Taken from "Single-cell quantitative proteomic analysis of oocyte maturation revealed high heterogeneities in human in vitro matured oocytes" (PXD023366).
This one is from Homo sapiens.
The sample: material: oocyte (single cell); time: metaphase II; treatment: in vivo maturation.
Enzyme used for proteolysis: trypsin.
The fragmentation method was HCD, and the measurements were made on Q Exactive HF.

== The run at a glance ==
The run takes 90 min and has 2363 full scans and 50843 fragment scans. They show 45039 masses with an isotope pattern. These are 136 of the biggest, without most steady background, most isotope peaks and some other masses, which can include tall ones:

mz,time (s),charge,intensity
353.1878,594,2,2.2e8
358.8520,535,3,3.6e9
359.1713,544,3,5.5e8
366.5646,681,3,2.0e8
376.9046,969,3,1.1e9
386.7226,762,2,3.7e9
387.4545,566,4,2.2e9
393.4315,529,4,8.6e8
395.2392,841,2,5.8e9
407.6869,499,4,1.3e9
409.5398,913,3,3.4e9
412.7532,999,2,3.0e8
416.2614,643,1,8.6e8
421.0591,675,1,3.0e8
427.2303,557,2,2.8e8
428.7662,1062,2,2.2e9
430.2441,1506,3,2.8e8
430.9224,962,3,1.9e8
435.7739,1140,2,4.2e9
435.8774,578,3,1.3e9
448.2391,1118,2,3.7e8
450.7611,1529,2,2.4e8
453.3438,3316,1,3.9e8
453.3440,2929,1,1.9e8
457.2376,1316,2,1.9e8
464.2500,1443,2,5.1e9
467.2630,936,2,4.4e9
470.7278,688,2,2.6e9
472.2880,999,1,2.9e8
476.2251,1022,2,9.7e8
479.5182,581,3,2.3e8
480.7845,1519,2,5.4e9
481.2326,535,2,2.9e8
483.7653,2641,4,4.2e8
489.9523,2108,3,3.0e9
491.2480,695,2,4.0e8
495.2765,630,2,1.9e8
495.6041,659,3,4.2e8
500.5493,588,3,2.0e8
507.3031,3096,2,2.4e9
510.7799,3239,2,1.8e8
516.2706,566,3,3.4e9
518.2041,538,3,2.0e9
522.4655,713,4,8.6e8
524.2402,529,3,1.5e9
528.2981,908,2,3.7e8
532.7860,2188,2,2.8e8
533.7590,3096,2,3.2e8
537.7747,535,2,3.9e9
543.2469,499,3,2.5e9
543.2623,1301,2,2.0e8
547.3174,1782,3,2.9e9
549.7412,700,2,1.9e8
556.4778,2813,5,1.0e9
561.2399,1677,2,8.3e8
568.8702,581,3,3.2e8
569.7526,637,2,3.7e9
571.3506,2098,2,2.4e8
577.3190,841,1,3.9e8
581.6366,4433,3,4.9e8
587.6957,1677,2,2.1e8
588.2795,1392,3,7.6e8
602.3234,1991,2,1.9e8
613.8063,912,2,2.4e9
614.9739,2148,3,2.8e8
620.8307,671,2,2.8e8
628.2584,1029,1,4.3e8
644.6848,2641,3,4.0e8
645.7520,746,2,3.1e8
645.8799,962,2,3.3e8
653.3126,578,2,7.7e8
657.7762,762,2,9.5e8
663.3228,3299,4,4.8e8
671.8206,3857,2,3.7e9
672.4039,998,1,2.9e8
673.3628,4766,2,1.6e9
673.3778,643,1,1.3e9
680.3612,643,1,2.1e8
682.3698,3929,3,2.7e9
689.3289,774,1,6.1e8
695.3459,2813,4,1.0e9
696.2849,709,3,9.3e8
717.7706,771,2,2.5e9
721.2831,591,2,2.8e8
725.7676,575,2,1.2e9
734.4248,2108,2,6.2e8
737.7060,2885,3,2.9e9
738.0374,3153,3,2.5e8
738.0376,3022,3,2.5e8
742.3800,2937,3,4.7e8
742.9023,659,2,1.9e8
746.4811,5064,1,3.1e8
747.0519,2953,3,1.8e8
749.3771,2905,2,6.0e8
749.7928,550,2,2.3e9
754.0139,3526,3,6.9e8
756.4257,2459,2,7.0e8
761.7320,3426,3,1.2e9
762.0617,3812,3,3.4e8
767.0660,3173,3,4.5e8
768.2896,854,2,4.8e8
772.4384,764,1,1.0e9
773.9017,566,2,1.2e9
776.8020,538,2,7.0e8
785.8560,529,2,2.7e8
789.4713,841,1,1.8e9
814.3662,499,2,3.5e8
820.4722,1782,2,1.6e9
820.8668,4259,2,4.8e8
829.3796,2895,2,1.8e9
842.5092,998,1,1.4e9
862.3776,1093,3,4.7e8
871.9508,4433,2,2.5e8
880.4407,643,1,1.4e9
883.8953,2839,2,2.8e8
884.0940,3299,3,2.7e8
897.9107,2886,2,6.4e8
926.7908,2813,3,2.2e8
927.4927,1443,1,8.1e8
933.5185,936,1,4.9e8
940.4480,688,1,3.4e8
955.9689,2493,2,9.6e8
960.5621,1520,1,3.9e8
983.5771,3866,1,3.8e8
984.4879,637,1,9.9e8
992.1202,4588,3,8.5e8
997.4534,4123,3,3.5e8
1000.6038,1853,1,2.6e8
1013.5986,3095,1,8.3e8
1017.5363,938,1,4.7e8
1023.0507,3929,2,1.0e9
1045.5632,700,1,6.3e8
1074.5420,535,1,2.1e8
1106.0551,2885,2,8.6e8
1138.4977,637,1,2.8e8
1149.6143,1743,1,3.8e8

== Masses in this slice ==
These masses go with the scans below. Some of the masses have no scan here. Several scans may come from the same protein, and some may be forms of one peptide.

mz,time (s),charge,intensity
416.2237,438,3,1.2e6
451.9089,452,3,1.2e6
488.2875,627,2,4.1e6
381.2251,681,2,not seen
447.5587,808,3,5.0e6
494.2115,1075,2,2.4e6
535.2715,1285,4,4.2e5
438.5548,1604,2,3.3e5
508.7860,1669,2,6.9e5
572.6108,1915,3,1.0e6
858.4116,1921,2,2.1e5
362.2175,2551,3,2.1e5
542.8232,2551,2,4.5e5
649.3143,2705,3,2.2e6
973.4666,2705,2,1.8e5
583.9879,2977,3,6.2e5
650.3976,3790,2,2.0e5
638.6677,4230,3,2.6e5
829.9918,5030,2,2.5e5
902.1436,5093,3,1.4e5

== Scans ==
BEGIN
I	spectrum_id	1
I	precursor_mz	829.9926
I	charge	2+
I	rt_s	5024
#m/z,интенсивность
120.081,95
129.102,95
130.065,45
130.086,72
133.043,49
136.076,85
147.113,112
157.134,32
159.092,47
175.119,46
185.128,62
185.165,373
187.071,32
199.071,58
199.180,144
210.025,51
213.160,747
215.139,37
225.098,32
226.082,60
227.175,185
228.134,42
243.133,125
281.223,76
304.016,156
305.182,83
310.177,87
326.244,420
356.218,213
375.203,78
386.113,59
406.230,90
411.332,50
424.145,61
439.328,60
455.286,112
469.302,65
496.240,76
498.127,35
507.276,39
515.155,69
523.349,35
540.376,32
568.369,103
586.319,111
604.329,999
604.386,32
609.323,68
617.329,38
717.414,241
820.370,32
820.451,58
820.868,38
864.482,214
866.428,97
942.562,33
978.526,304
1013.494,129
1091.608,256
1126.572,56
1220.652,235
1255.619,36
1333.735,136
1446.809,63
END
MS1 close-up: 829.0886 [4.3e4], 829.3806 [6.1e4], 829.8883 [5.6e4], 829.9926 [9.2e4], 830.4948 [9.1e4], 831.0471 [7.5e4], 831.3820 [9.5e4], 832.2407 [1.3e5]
Leading candidate: LVLLELNFLPTTGTK (0.99)
Ion assignments: 120.081 (immonium F), 129.102 (y1-H2O), 130.086 (y1-NH3), 147.113 (y1), 185.165 (a2), 199.180 (internal LL-CO), 213.160 (b2), 215.139 (internal LE-CO), 227.175 (internal LL), 228.134 (internal LN), 243.133 (internal LE), 305.182 (y3), 326.244 (b3), 356.218 (internal LLE), 375.203 (internal LNF), 406.230 (y4), 411.332 (a4), 439.328 (b4), 455.286 (internal VLLE), 469.302 (internal LLEL), 507.276 (y5), 540.376 (a5), 568.369 (b5), 586.319 (y6-H2O), 604.329 (y6), 717.414 (y7), 864.482 (y8), 942.562 (b8), 978.526 (y9), 1091.608 (y10), 1220.652 (y11), 1333.735 (y12), 1446.809 (y13)

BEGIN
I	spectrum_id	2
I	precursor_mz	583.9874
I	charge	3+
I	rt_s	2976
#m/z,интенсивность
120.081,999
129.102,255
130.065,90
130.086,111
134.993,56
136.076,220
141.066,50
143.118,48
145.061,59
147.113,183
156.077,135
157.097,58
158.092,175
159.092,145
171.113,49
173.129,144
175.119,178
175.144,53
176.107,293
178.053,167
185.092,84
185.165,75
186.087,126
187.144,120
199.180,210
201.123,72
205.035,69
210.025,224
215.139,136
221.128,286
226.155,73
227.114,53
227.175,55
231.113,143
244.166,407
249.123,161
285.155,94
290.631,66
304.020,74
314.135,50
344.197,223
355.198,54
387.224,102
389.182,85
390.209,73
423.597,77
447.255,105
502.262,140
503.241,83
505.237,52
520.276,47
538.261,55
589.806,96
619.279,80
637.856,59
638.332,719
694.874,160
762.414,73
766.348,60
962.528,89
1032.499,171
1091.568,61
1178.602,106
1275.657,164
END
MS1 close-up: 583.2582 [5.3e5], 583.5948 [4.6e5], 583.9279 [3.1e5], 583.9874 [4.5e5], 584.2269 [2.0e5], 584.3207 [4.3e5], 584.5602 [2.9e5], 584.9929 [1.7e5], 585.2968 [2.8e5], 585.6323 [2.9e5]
Leading candidate: FTILPSESLNKFEPK (0.99)
Ion assignments: 120.081 (immonium F), 129.102 (y1-H2O), 130.086 (y1-NH3), 147.113 (y1), 157.097 (internal PS-CO), 173.129 (internal SL-CO), 185.092 (internal PS), 187.144 (internal TI-CO), 199.180 (internal IL-CO), 201.123 (internal SL), 215.139 (internal TI), 221.128 (a2), 226.155 (y2-H2O), 227.175 (internal IL), 231.113 (b2-H2O), 244.166 (y2), 249.123 (b2), 314.135 (internal PSE), 344.197 (b3-H2O), 355.198 (y3-H2O), 502.262 (y4-H2O), 520.276 (y4), 589.806 (y10++), 638.332 (y11++), 694.874 (y12++), 762.414 (y6), 962.528 (y8), 1091.568 (y9), 1178.602 (y10), 1275.657 (y11)

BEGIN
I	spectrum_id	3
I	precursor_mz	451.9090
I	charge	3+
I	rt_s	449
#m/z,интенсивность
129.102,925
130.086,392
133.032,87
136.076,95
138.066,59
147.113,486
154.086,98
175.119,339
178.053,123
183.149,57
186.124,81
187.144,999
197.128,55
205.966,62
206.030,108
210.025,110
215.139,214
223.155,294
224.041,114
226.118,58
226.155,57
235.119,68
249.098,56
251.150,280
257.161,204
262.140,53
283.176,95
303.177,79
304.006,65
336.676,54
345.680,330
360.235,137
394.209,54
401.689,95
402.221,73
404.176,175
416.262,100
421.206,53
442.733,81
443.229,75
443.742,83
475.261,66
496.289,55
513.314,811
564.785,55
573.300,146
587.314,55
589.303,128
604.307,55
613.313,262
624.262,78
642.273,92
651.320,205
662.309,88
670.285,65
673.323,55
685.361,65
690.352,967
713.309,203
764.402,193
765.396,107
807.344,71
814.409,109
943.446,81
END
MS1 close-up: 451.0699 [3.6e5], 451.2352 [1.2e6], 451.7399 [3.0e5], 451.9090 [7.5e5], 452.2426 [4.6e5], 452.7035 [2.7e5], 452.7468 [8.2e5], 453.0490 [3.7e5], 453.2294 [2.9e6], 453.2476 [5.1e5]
Leading candidate: KPGKEEGDPLQR (0.99)
Ion assignments: 175.119 (y1), 226.155 (b2), 257.161 (y4++), 283.176 (b3), 303.177 (y2), 416.262 (y3), 421.206 (b8++), 496.289 (y4-NH3), 513.314 (y4), 564.785 (y10++), 604.307 (y11-H2O++), 613.313 (y11++), 685.361 (y6), 814.409 (y7), 943.446 (y8)

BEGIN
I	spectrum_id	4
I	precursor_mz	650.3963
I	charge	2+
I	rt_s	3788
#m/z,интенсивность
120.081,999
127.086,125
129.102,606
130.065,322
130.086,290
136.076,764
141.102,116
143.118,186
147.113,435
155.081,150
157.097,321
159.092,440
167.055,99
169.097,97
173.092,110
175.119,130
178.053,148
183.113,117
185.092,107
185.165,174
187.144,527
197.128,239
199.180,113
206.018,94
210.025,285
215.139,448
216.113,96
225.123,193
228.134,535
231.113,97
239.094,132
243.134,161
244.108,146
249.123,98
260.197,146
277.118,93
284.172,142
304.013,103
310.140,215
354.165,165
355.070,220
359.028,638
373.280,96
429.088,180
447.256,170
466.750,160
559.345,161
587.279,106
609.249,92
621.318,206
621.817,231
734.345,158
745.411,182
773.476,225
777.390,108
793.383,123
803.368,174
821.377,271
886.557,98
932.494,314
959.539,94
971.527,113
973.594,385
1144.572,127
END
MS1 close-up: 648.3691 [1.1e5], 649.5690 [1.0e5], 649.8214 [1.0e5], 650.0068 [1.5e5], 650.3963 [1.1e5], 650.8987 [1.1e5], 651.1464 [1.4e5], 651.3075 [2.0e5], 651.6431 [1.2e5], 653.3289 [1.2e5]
Leading candidate: GVAVSLTLGEIIK (0.99)
Ion assignments: 129.102 (a2), 130.086 (y1-NH3), 147.113 (y1), 157.097 (b2), 228.134 (b3), 260.197 (y2), 373.280 (y3), 559.345 (y5), 773.476 (y7), 886.557 (y8), 973.594 (y9)

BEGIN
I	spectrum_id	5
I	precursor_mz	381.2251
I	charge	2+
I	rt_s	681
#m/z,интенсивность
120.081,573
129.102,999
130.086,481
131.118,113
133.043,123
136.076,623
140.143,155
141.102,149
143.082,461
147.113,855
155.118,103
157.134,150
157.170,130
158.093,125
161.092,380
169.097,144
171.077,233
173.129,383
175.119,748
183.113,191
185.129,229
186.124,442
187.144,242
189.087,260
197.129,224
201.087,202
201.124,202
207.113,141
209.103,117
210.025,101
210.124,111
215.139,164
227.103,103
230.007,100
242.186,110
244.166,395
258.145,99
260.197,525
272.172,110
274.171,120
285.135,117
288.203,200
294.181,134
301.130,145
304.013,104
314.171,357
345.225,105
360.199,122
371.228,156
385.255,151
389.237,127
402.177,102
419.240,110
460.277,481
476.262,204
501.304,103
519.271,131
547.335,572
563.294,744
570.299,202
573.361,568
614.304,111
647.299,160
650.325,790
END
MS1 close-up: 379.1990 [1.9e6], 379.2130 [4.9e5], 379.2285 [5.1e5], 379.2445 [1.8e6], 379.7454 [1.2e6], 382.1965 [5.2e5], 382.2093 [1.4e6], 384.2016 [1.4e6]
Leading candidate: STLAELK (0.98)
Ion assignments: 129.102 (y1-H2O), 130.086 (y1-NH3), 147.113 (y1), 161.092 (a2), 171.077 (b2-H2O), 189.087 (b2), 242.186 (y2-H2O), 260.197 (y2), 314.171 (internal LAE), 371.228 (y3-H2O), 389.237 (y3), 460.277 (y4), 573.361 (y5)

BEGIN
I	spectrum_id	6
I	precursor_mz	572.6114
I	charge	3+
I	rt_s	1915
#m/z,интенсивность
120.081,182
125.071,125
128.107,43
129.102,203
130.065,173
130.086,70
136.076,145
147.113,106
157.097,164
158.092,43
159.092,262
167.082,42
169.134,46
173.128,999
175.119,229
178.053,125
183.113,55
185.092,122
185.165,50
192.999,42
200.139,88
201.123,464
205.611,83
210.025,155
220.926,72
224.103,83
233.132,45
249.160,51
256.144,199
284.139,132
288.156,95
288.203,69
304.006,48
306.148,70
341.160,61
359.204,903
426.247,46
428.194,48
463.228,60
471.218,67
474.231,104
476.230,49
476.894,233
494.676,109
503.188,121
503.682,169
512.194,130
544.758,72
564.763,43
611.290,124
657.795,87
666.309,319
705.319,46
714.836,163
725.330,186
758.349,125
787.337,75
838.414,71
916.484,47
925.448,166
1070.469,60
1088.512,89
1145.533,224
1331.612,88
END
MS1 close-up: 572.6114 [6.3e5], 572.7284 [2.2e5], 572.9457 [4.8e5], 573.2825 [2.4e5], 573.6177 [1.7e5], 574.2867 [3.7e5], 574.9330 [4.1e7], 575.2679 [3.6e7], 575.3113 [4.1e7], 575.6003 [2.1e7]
Leading candidate: SLSPWGYSINHDPSR (0.99)
Ion assignments: 136.076 (immonium Y), 157.097 (internal SP-CO), 158.092 (y1-NH3), 159.092 (immonium W), 167.082 (internal SP-H2O), 173.128 (a2), 175.119 (y1), 183.113 (b2-H2O), 185.092 (internal SP), 201.123 (b2), 256.144 (internal PW-CO), 284.139 (internal PW), 288.156 (b3), 306.148 (y5++), 341.160 (internal PWG), 359.204 (y3), 428.194 (internal SPWG), 463.228 (y8++), 474.231 (y4), 476.894 (y12+++), 544.758 (y9++), 564.763 (y10-NH3++), 611.290 (y5), 657.795 (y11-NH3++), 666.309 (y11++), 714.836 (y12++), 725.330 (y6), 758.349 (y13++), 838.414 (y7), 925.448 (y8), 1088.512 (y9), 1145.533 (y10), 1331.612 (y11)

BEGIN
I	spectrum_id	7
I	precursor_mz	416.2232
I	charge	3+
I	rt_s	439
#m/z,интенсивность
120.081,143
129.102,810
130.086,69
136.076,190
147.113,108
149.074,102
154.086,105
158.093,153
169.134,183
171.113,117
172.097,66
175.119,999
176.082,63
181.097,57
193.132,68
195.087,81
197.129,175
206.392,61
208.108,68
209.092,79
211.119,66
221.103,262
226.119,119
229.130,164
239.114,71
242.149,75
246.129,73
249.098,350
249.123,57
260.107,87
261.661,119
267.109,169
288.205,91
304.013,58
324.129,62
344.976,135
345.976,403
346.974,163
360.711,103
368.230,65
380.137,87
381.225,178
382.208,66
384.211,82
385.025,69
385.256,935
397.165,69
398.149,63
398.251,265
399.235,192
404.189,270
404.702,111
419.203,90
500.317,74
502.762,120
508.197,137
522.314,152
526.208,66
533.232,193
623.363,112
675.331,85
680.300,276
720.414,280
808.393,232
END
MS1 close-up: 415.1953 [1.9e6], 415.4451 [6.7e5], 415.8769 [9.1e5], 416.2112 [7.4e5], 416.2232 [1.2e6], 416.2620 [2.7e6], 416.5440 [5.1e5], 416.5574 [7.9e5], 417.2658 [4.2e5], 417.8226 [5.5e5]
Leading candidate: KNPVKFEGGDR (0.99)
Ion assignments: 120.081 (immonium F), 158.093 (y1-NH3), 175.119 (y1), 226.119 (b2-NH3), 404.189 (y4), 404.702 (y7++), 502.762 (y9++), 533.232 (y5), 680.300 (y6), 808.393 (y7)

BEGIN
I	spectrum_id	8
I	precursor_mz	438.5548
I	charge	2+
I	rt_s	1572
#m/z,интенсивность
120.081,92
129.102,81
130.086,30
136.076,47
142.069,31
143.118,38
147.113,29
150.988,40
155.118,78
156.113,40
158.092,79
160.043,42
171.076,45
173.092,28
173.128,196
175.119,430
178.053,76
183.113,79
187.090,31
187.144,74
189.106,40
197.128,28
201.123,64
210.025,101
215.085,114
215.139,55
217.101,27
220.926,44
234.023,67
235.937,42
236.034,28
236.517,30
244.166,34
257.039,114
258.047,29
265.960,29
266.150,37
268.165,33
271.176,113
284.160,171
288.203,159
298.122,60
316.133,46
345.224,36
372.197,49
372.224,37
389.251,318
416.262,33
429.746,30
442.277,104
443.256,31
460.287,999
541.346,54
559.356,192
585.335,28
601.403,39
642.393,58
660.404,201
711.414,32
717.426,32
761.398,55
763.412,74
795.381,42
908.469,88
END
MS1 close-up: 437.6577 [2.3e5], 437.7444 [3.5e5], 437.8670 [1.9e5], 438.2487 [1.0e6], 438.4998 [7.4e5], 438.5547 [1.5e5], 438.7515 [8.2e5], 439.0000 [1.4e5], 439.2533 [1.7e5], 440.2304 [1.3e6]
Leading candidate: unidentified

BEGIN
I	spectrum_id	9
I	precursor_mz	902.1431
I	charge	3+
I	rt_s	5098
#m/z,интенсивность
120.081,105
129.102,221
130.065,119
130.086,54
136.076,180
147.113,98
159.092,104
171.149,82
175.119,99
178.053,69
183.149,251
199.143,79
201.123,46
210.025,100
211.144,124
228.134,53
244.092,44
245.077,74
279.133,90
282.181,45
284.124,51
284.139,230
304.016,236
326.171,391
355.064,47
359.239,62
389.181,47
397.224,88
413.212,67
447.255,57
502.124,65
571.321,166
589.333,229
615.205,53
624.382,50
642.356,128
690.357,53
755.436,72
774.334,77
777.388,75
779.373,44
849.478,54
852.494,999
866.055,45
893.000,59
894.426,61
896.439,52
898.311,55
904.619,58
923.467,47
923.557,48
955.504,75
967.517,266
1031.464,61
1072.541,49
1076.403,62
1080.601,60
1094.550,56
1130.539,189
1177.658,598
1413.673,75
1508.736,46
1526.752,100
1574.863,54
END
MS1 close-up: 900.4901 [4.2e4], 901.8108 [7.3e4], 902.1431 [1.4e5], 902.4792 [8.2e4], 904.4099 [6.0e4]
Leading candidate: VVDEEAMEKVPWIPLDPLAPDLAR at M+1 (0.99)
Ion assignments: 159.092 (immonium W), 171.149 (a2), 175.119 (y1), 183.149 (internal IP-CO), 199.143 (b2), 211.144 (internal IP), 245.077 (internal DE), 282.181 (internal PLA), 284.124 (internal APD), 284.139 (internal PW), 326.171 (internal PLD), 359.239 (y3), 397.224 (internal PWI), 571.321 (y5), 589.333 (y11++), 642.356 (y6), 755.436 (y7), 774.334 (b7), 852.494 (y8), 967.517 (y9), 1031.464 (b9), 1080.601 (y10), 1130.539 (b10), 1177.658 (y11), 1413.673 (b12), 1508.736 (b13-H2O), 1526.752 (b13)

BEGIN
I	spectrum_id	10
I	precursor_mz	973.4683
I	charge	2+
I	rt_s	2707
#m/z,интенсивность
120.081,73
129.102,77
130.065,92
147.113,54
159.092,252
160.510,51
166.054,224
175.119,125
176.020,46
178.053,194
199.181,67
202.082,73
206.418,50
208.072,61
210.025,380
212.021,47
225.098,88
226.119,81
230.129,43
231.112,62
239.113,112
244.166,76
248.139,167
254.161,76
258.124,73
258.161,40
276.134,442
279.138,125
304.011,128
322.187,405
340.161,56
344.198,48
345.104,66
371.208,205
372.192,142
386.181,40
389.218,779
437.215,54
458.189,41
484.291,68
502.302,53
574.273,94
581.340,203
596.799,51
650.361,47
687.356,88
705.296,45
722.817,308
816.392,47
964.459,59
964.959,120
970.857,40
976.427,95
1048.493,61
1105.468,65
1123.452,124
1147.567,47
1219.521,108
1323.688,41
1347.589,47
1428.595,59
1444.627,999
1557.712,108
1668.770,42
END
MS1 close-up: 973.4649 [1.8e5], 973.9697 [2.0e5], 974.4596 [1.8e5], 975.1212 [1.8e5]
Leading candidate: QFLLPQNEC[Carbamidomethyl]ELHDFR (0.99)
Ion assignments: 120.081 (immonium F), 175.119 (y1), 226.119 (internal PQ), 248.139 (a2), 258.124 (b2-H2O), 276.134 (b2), 322.187 (y2), 340.161 (internal PQN), 371.208 (b3-H2O), 372.192 (b3-NH3), 389.218 (b3), 437.215 (y3), 484.291 (b4-H2O), 502.302 (b4), 574.273 (y4), 581.340 (b5-H2O), 687.356 (y5), 722.817 (y11++), 816.392 (y6), 964.459 (precursor-H2O++), 964.959 (precursor-NH3++), 976.427 (y7), 1105.468 (y8), 1219.521 (y9), 1444.627 (y11), 1557.712 (y12)

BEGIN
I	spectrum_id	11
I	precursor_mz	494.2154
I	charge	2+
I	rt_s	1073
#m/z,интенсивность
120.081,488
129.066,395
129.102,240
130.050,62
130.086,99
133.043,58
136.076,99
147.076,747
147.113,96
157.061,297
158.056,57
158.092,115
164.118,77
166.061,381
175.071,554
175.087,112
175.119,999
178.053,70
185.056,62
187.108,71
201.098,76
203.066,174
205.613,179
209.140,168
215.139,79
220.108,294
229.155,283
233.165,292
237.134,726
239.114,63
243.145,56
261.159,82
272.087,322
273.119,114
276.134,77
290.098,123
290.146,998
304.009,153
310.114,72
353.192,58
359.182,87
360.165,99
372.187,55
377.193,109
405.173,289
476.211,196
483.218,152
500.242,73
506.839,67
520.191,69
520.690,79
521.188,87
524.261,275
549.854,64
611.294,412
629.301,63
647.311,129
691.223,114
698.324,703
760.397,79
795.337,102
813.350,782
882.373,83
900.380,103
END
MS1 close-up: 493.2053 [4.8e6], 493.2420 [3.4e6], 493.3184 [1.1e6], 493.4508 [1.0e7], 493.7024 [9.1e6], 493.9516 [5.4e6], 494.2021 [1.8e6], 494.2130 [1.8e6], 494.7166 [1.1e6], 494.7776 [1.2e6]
Leading candidate: SSDSSFW[Oxidation]R (0.90)
Ion assignments: 120.081 (immonium F), 147.076 (a2), 157.061 (b2-H2O), 158.092 (y1-NH3), 175.071 (b2), 175.119 (y1), 185.056 (internal SD-H2O), 203.066 (internal SD), 272.087 (b3-H2O), 290.098 (b3), 359.182 (y2-H2O), 360.165 (y2-NH3), 377.193 (y2), 524.261 (y3), 611.294 (y4), 698.324 (y5), 795.337 (y6-H2O), 813.350 (y6), 882.373 (y7-H2O), 900.380 (y7)

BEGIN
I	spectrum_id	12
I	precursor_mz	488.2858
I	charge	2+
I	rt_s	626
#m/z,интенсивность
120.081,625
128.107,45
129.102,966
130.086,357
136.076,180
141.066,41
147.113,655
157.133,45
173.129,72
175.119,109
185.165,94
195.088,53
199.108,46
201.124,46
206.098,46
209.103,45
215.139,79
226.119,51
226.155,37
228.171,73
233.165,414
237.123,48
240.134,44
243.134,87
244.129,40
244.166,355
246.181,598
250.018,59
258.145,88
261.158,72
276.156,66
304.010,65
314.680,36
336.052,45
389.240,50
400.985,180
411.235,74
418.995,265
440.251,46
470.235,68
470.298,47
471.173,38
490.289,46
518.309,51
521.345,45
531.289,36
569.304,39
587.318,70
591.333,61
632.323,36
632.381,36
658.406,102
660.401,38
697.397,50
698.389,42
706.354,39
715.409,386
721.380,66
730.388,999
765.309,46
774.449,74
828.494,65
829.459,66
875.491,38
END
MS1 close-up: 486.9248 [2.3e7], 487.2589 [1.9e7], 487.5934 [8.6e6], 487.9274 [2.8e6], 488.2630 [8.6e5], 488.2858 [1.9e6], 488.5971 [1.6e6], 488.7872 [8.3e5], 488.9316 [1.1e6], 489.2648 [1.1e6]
Leading candidate: FITRPDVK (0.98)
Ion assignments: 120.081 (immonium F), 129.102 (y1-H2O), 130.086 (y1-NH3), 147.113 (y1), 215.139 (internal IT), 228.171 (y2-H2O), 233.165 (a2), 246.181 (y2), 261.158 (b2), 440.251 (y4-H2O), 470.235 (internal TRPD), 518.309 (b4), 697.397 (y6-H2O), 698.389 (y6-NH3), 715.409 (y6), 730.388 (b6), 828.494 (y7), 829.459 (b7)

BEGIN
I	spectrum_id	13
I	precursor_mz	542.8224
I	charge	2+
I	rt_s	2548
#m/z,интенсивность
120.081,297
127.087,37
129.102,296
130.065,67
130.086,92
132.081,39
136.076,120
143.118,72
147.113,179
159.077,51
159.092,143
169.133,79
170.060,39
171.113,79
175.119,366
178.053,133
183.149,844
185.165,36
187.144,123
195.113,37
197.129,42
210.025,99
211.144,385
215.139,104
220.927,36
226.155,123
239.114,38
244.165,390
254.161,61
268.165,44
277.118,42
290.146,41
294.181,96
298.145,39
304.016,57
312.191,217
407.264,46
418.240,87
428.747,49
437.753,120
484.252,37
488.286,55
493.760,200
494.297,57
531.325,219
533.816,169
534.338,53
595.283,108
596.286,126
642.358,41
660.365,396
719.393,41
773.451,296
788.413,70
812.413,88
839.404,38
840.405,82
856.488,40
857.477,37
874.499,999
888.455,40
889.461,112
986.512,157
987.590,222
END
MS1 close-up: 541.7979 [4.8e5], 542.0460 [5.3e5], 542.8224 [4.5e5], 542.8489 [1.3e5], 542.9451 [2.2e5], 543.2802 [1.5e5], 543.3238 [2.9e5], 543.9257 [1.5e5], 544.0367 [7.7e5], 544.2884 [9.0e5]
Leading candidate: PLTIEIKDR (0.99)
Ion assignments: 175.119 (y1), 183.149 (a2), 187.144 (internal LT-CO), 197.129 (internal LT-H2O), 211.144 (b2), 215.139 (internal LT), 290.146 (y2), 294.181 (b3-H2O), 312.191 (b3), 407.264 (b4-H2O), 418.240 (y3), 428.747 (y7-H2O++), 437.753 (y7++), 494.297 (y8++), 531.325 (y4), 533.816 (precursor-H2O++), 642.358 (y5-H2O), 660.365 (y5), 773.451 (y6), 856.488 (y7-H2O), 857.477 (y7-NH3), 874.499 (y7), 987.590 (y8)

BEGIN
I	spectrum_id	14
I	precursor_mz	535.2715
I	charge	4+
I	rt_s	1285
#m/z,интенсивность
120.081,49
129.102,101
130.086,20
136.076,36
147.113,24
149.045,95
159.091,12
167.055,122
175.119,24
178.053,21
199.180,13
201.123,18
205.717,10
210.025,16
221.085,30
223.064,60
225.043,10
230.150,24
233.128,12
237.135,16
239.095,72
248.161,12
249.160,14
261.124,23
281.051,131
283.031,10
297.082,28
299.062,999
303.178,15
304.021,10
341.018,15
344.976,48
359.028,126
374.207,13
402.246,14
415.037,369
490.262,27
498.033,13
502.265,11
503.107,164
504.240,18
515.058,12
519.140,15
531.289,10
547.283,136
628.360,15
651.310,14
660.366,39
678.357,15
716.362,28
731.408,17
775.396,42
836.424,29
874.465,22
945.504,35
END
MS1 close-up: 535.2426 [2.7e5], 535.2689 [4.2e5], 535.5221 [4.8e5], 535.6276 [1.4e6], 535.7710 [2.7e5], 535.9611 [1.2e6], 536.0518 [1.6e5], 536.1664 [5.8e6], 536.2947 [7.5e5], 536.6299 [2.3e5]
Leading candidate: KNVHMNDNVLHSAFEVGAR (0.90)
Ion assignments: 120.081 (immonium F), 175.119 (y1), 303.178 (y3), 402.246 (y4), 531.289 (y5), 678.357 (y6), 836.424 (y8)
Likely also present: TKPYIQVDIGGGQTK, 3+, precursor 535.63. Ions: 147.113 (y1), 230.150 (b2), 248.161 (y2), 490.262 (b4), 547.283 (y6), 660.366 (y7), 731.408 (b6), 775.396 (y8), 874.465 (y9), 945.504 (b8)

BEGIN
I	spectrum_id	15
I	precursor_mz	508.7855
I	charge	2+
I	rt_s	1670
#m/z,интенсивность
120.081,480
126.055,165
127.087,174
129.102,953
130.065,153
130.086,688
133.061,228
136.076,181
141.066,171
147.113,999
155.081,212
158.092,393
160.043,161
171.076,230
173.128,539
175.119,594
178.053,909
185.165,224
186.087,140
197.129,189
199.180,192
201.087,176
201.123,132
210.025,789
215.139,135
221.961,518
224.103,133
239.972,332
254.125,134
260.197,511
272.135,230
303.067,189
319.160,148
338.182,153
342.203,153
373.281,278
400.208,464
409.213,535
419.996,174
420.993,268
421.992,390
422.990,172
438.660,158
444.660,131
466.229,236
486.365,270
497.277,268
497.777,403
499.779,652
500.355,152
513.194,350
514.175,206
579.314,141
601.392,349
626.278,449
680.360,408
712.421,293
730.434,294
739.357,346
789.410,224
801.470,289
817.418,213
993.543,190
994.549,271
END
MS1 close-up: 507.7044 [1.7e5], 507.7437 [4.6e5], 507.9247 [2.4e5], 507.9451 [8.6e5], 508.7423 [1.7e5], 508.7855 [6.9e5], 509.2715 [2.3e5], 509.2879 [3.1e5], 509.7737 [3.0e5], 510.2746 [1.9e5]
Leading candidate: QSAEDILLK (0.99)
Ion assignments: 129.102 (y1-H2O), 130.086 (y1-NH3), 147.113 (y1), 260.197 (y2), 342.203 (internal DIL), 373.281 (y3), 486.365 (y4), 499.779 (precursor-H2O++), 513.194 (b5-H2O), 514.175 (b5-NH3), 601.392 (y5), 626.278 (b6-H2O), 712.421 (y6-H2O), 730.434 (y6), 739.357 (b7-H2O), 801.470 (y7)
Likely also present: SLHTLFGDK, 2+, precursor 509.27. Ions: 201.123 (b2), 319.160 (y3), 338.182 (b3), 466.229 (y4), 579.314 (y5), 680.360 (y6), 817.418 (y7)

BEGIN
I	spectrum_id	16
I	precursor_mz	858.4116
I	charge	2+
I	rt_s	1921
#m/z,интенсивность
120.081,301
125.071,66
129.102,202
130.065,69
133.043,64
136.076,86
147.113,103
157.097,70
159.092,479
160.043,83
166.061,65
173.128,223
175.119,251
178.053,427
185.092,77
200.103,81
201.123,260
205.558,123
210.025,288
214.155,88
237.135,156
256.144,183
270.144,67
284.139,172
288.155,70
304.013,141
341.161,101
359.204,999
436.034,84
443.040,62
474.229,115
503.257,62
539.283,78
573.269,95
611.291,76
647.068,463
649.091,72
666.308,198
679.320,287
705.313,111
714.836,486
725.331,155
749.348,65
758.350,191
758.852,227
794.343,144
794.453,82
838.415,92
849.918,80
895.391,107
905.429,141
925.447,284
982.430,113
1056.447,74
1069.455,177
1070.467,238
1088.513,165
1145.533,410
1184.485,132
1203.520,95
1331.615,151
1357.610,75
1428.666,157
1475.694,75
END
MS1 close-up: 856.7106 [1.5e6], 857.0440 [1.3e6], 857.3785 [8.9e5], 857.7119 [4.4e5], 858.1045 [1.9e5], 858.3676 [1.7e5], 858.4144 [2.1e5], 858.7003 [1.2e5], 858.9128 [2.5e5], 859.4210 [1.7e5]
Same neutral mass as scan 6, at another charge and at about the same time. Recurring here: that scan's y7, y8, y9, y10, y11, y11++, y12++ and y13++.
Leading candidate: SLSPWGYSINHDPSR (0.99)
Ion assignments: 136.076 (immonium Y), 157.097 (internal SP-CO), 159.092 (immonium W), 173.128 (a2), 175.119 (y1), 185.092 (internal SP), 201.123 (b2), 256.144 (internal PW-CO), 270.144 (b3-H2O), 284.139 (internal PW), 288.155 (b3), 341.161 (internal PWG), 359.204 (y3), 474.229 (y4), 573.269 (y10++), 611.291 (y5), 666.308 (y11++), 714.836 (y12++), 725.331 (y6), 749.348 (y13-H2O++), 758.350 (y13++), 758.852 (y13++ M+1), 838.415 (y7), 925.447 (y8), 1088.513 (y9), 1145.533 (y10), 1331.615 (y11), 1357.610 (b12), 1428.666 (y12)

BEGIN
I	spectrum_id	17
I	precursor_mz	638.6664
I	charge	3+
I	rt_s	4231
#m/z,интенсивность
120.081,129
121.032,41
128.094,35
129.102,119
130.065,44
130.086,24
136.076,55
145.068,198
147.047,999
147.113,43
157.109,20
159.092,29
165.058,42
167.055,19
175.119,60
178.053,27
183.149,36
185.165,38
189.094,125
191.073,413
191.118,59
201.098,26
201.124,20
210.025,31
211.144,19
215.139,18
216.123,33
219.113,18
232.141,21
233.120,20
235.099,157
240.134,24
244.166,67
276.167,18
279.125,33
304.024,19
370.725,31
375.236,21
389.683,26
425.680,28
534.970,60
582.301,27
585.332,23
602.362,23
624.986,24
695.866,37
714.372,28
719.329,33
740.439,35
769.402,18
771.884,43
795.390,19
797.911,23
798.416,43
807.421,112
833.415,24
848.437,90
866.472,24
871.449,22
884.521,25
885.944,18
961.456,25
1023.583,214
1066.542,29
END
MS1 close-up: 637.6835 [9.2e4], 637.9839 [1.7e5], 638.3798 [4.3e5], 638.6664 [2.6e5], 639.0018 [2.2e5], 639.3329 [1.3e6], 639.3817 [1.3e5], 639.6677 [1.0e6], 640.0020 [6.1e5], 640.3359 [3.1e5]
Leading candidate: AFTGFIVEADTPGIQIGR with a sodium ion in place of a proton (+21.982 Da) (unlocalised) (0.40)
Ion assignments: 120.081 (immonium F), 157.109 (y1-H2O), 175.119 (y1), 191.118 (a2), 219.113 (b2), 232.141 (y2), 370.725 (y7++), 695.866 (y13++), 740.439 (y7), 769.402 (y14++), 797.911 (y15++), 798.416 (y15++ M+1), 848.437 (y16++)

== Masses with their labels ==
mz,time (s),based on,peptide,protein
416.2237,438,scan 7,KNPVKFEGGDR,PDIA4
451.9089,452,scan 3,KPGKEEGDPLQR,BUB1B
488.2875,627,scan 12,FITRPDVK,TBCD
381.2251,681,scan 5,STLAELK,BUB1B
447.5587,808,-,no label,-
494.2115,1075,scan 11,SSDSSFW[Oxidation]R,TCL1A
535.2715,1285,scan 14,KNVHMNDNVLHSAFEVGAR,GFUS
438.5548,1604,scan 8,no label,-
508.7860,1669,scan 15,QSAEDILLK,LAMB1
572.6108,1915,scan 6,SLSPWGYSINHDPSR,IL17B
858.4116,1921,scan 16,SLSPWGYSINHDPSR,IL17B
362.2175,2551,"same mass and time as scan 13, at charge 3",PLTIEIKDR,TCL1A
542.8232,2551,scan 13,PLTIEIKDR,TCL1A
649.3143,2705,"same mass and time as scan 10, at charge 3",QFLLPQNEC[Carbamidomethyl]ELHDFR,GDF9
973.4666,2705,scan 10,QFLLPQNEC[Carbamidomethyl]ELHDFR,GDF9
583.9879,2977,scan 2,FTILPSESLNKFEPK,OVCH1
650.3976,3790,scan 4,GVAVSLTLGEIIK,KPNA7
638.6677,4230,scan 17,"AFTGFIVEADTPGIQIGR and a sodium ion in place of a proton (+21.982 Da), position not fixed by the fragments (only a guess)","ACADM, if the peptide is right"
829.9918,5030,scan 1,LVLLELNFLPTTGTK,PSMD8
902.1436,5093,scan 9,VVDEEAMEKVPWIPLDPLAPDLAR at M+1,JMJD7

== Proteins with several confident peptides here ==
- Scans 3 and 5: 2 peptides of Mitotic checkpoint serine/threonine-protein kinase BUB1 beta (BUB1B, O60566). These scans cover residues 225-231 and 370-381 of its 1050 residues.
- Scans 11 and 13: 2 peptides of T-cell leukemia/lymphoma protein 1A (TCL1A, P56279). These scans cover residues 36-44 and 86-93 of its 114 residues.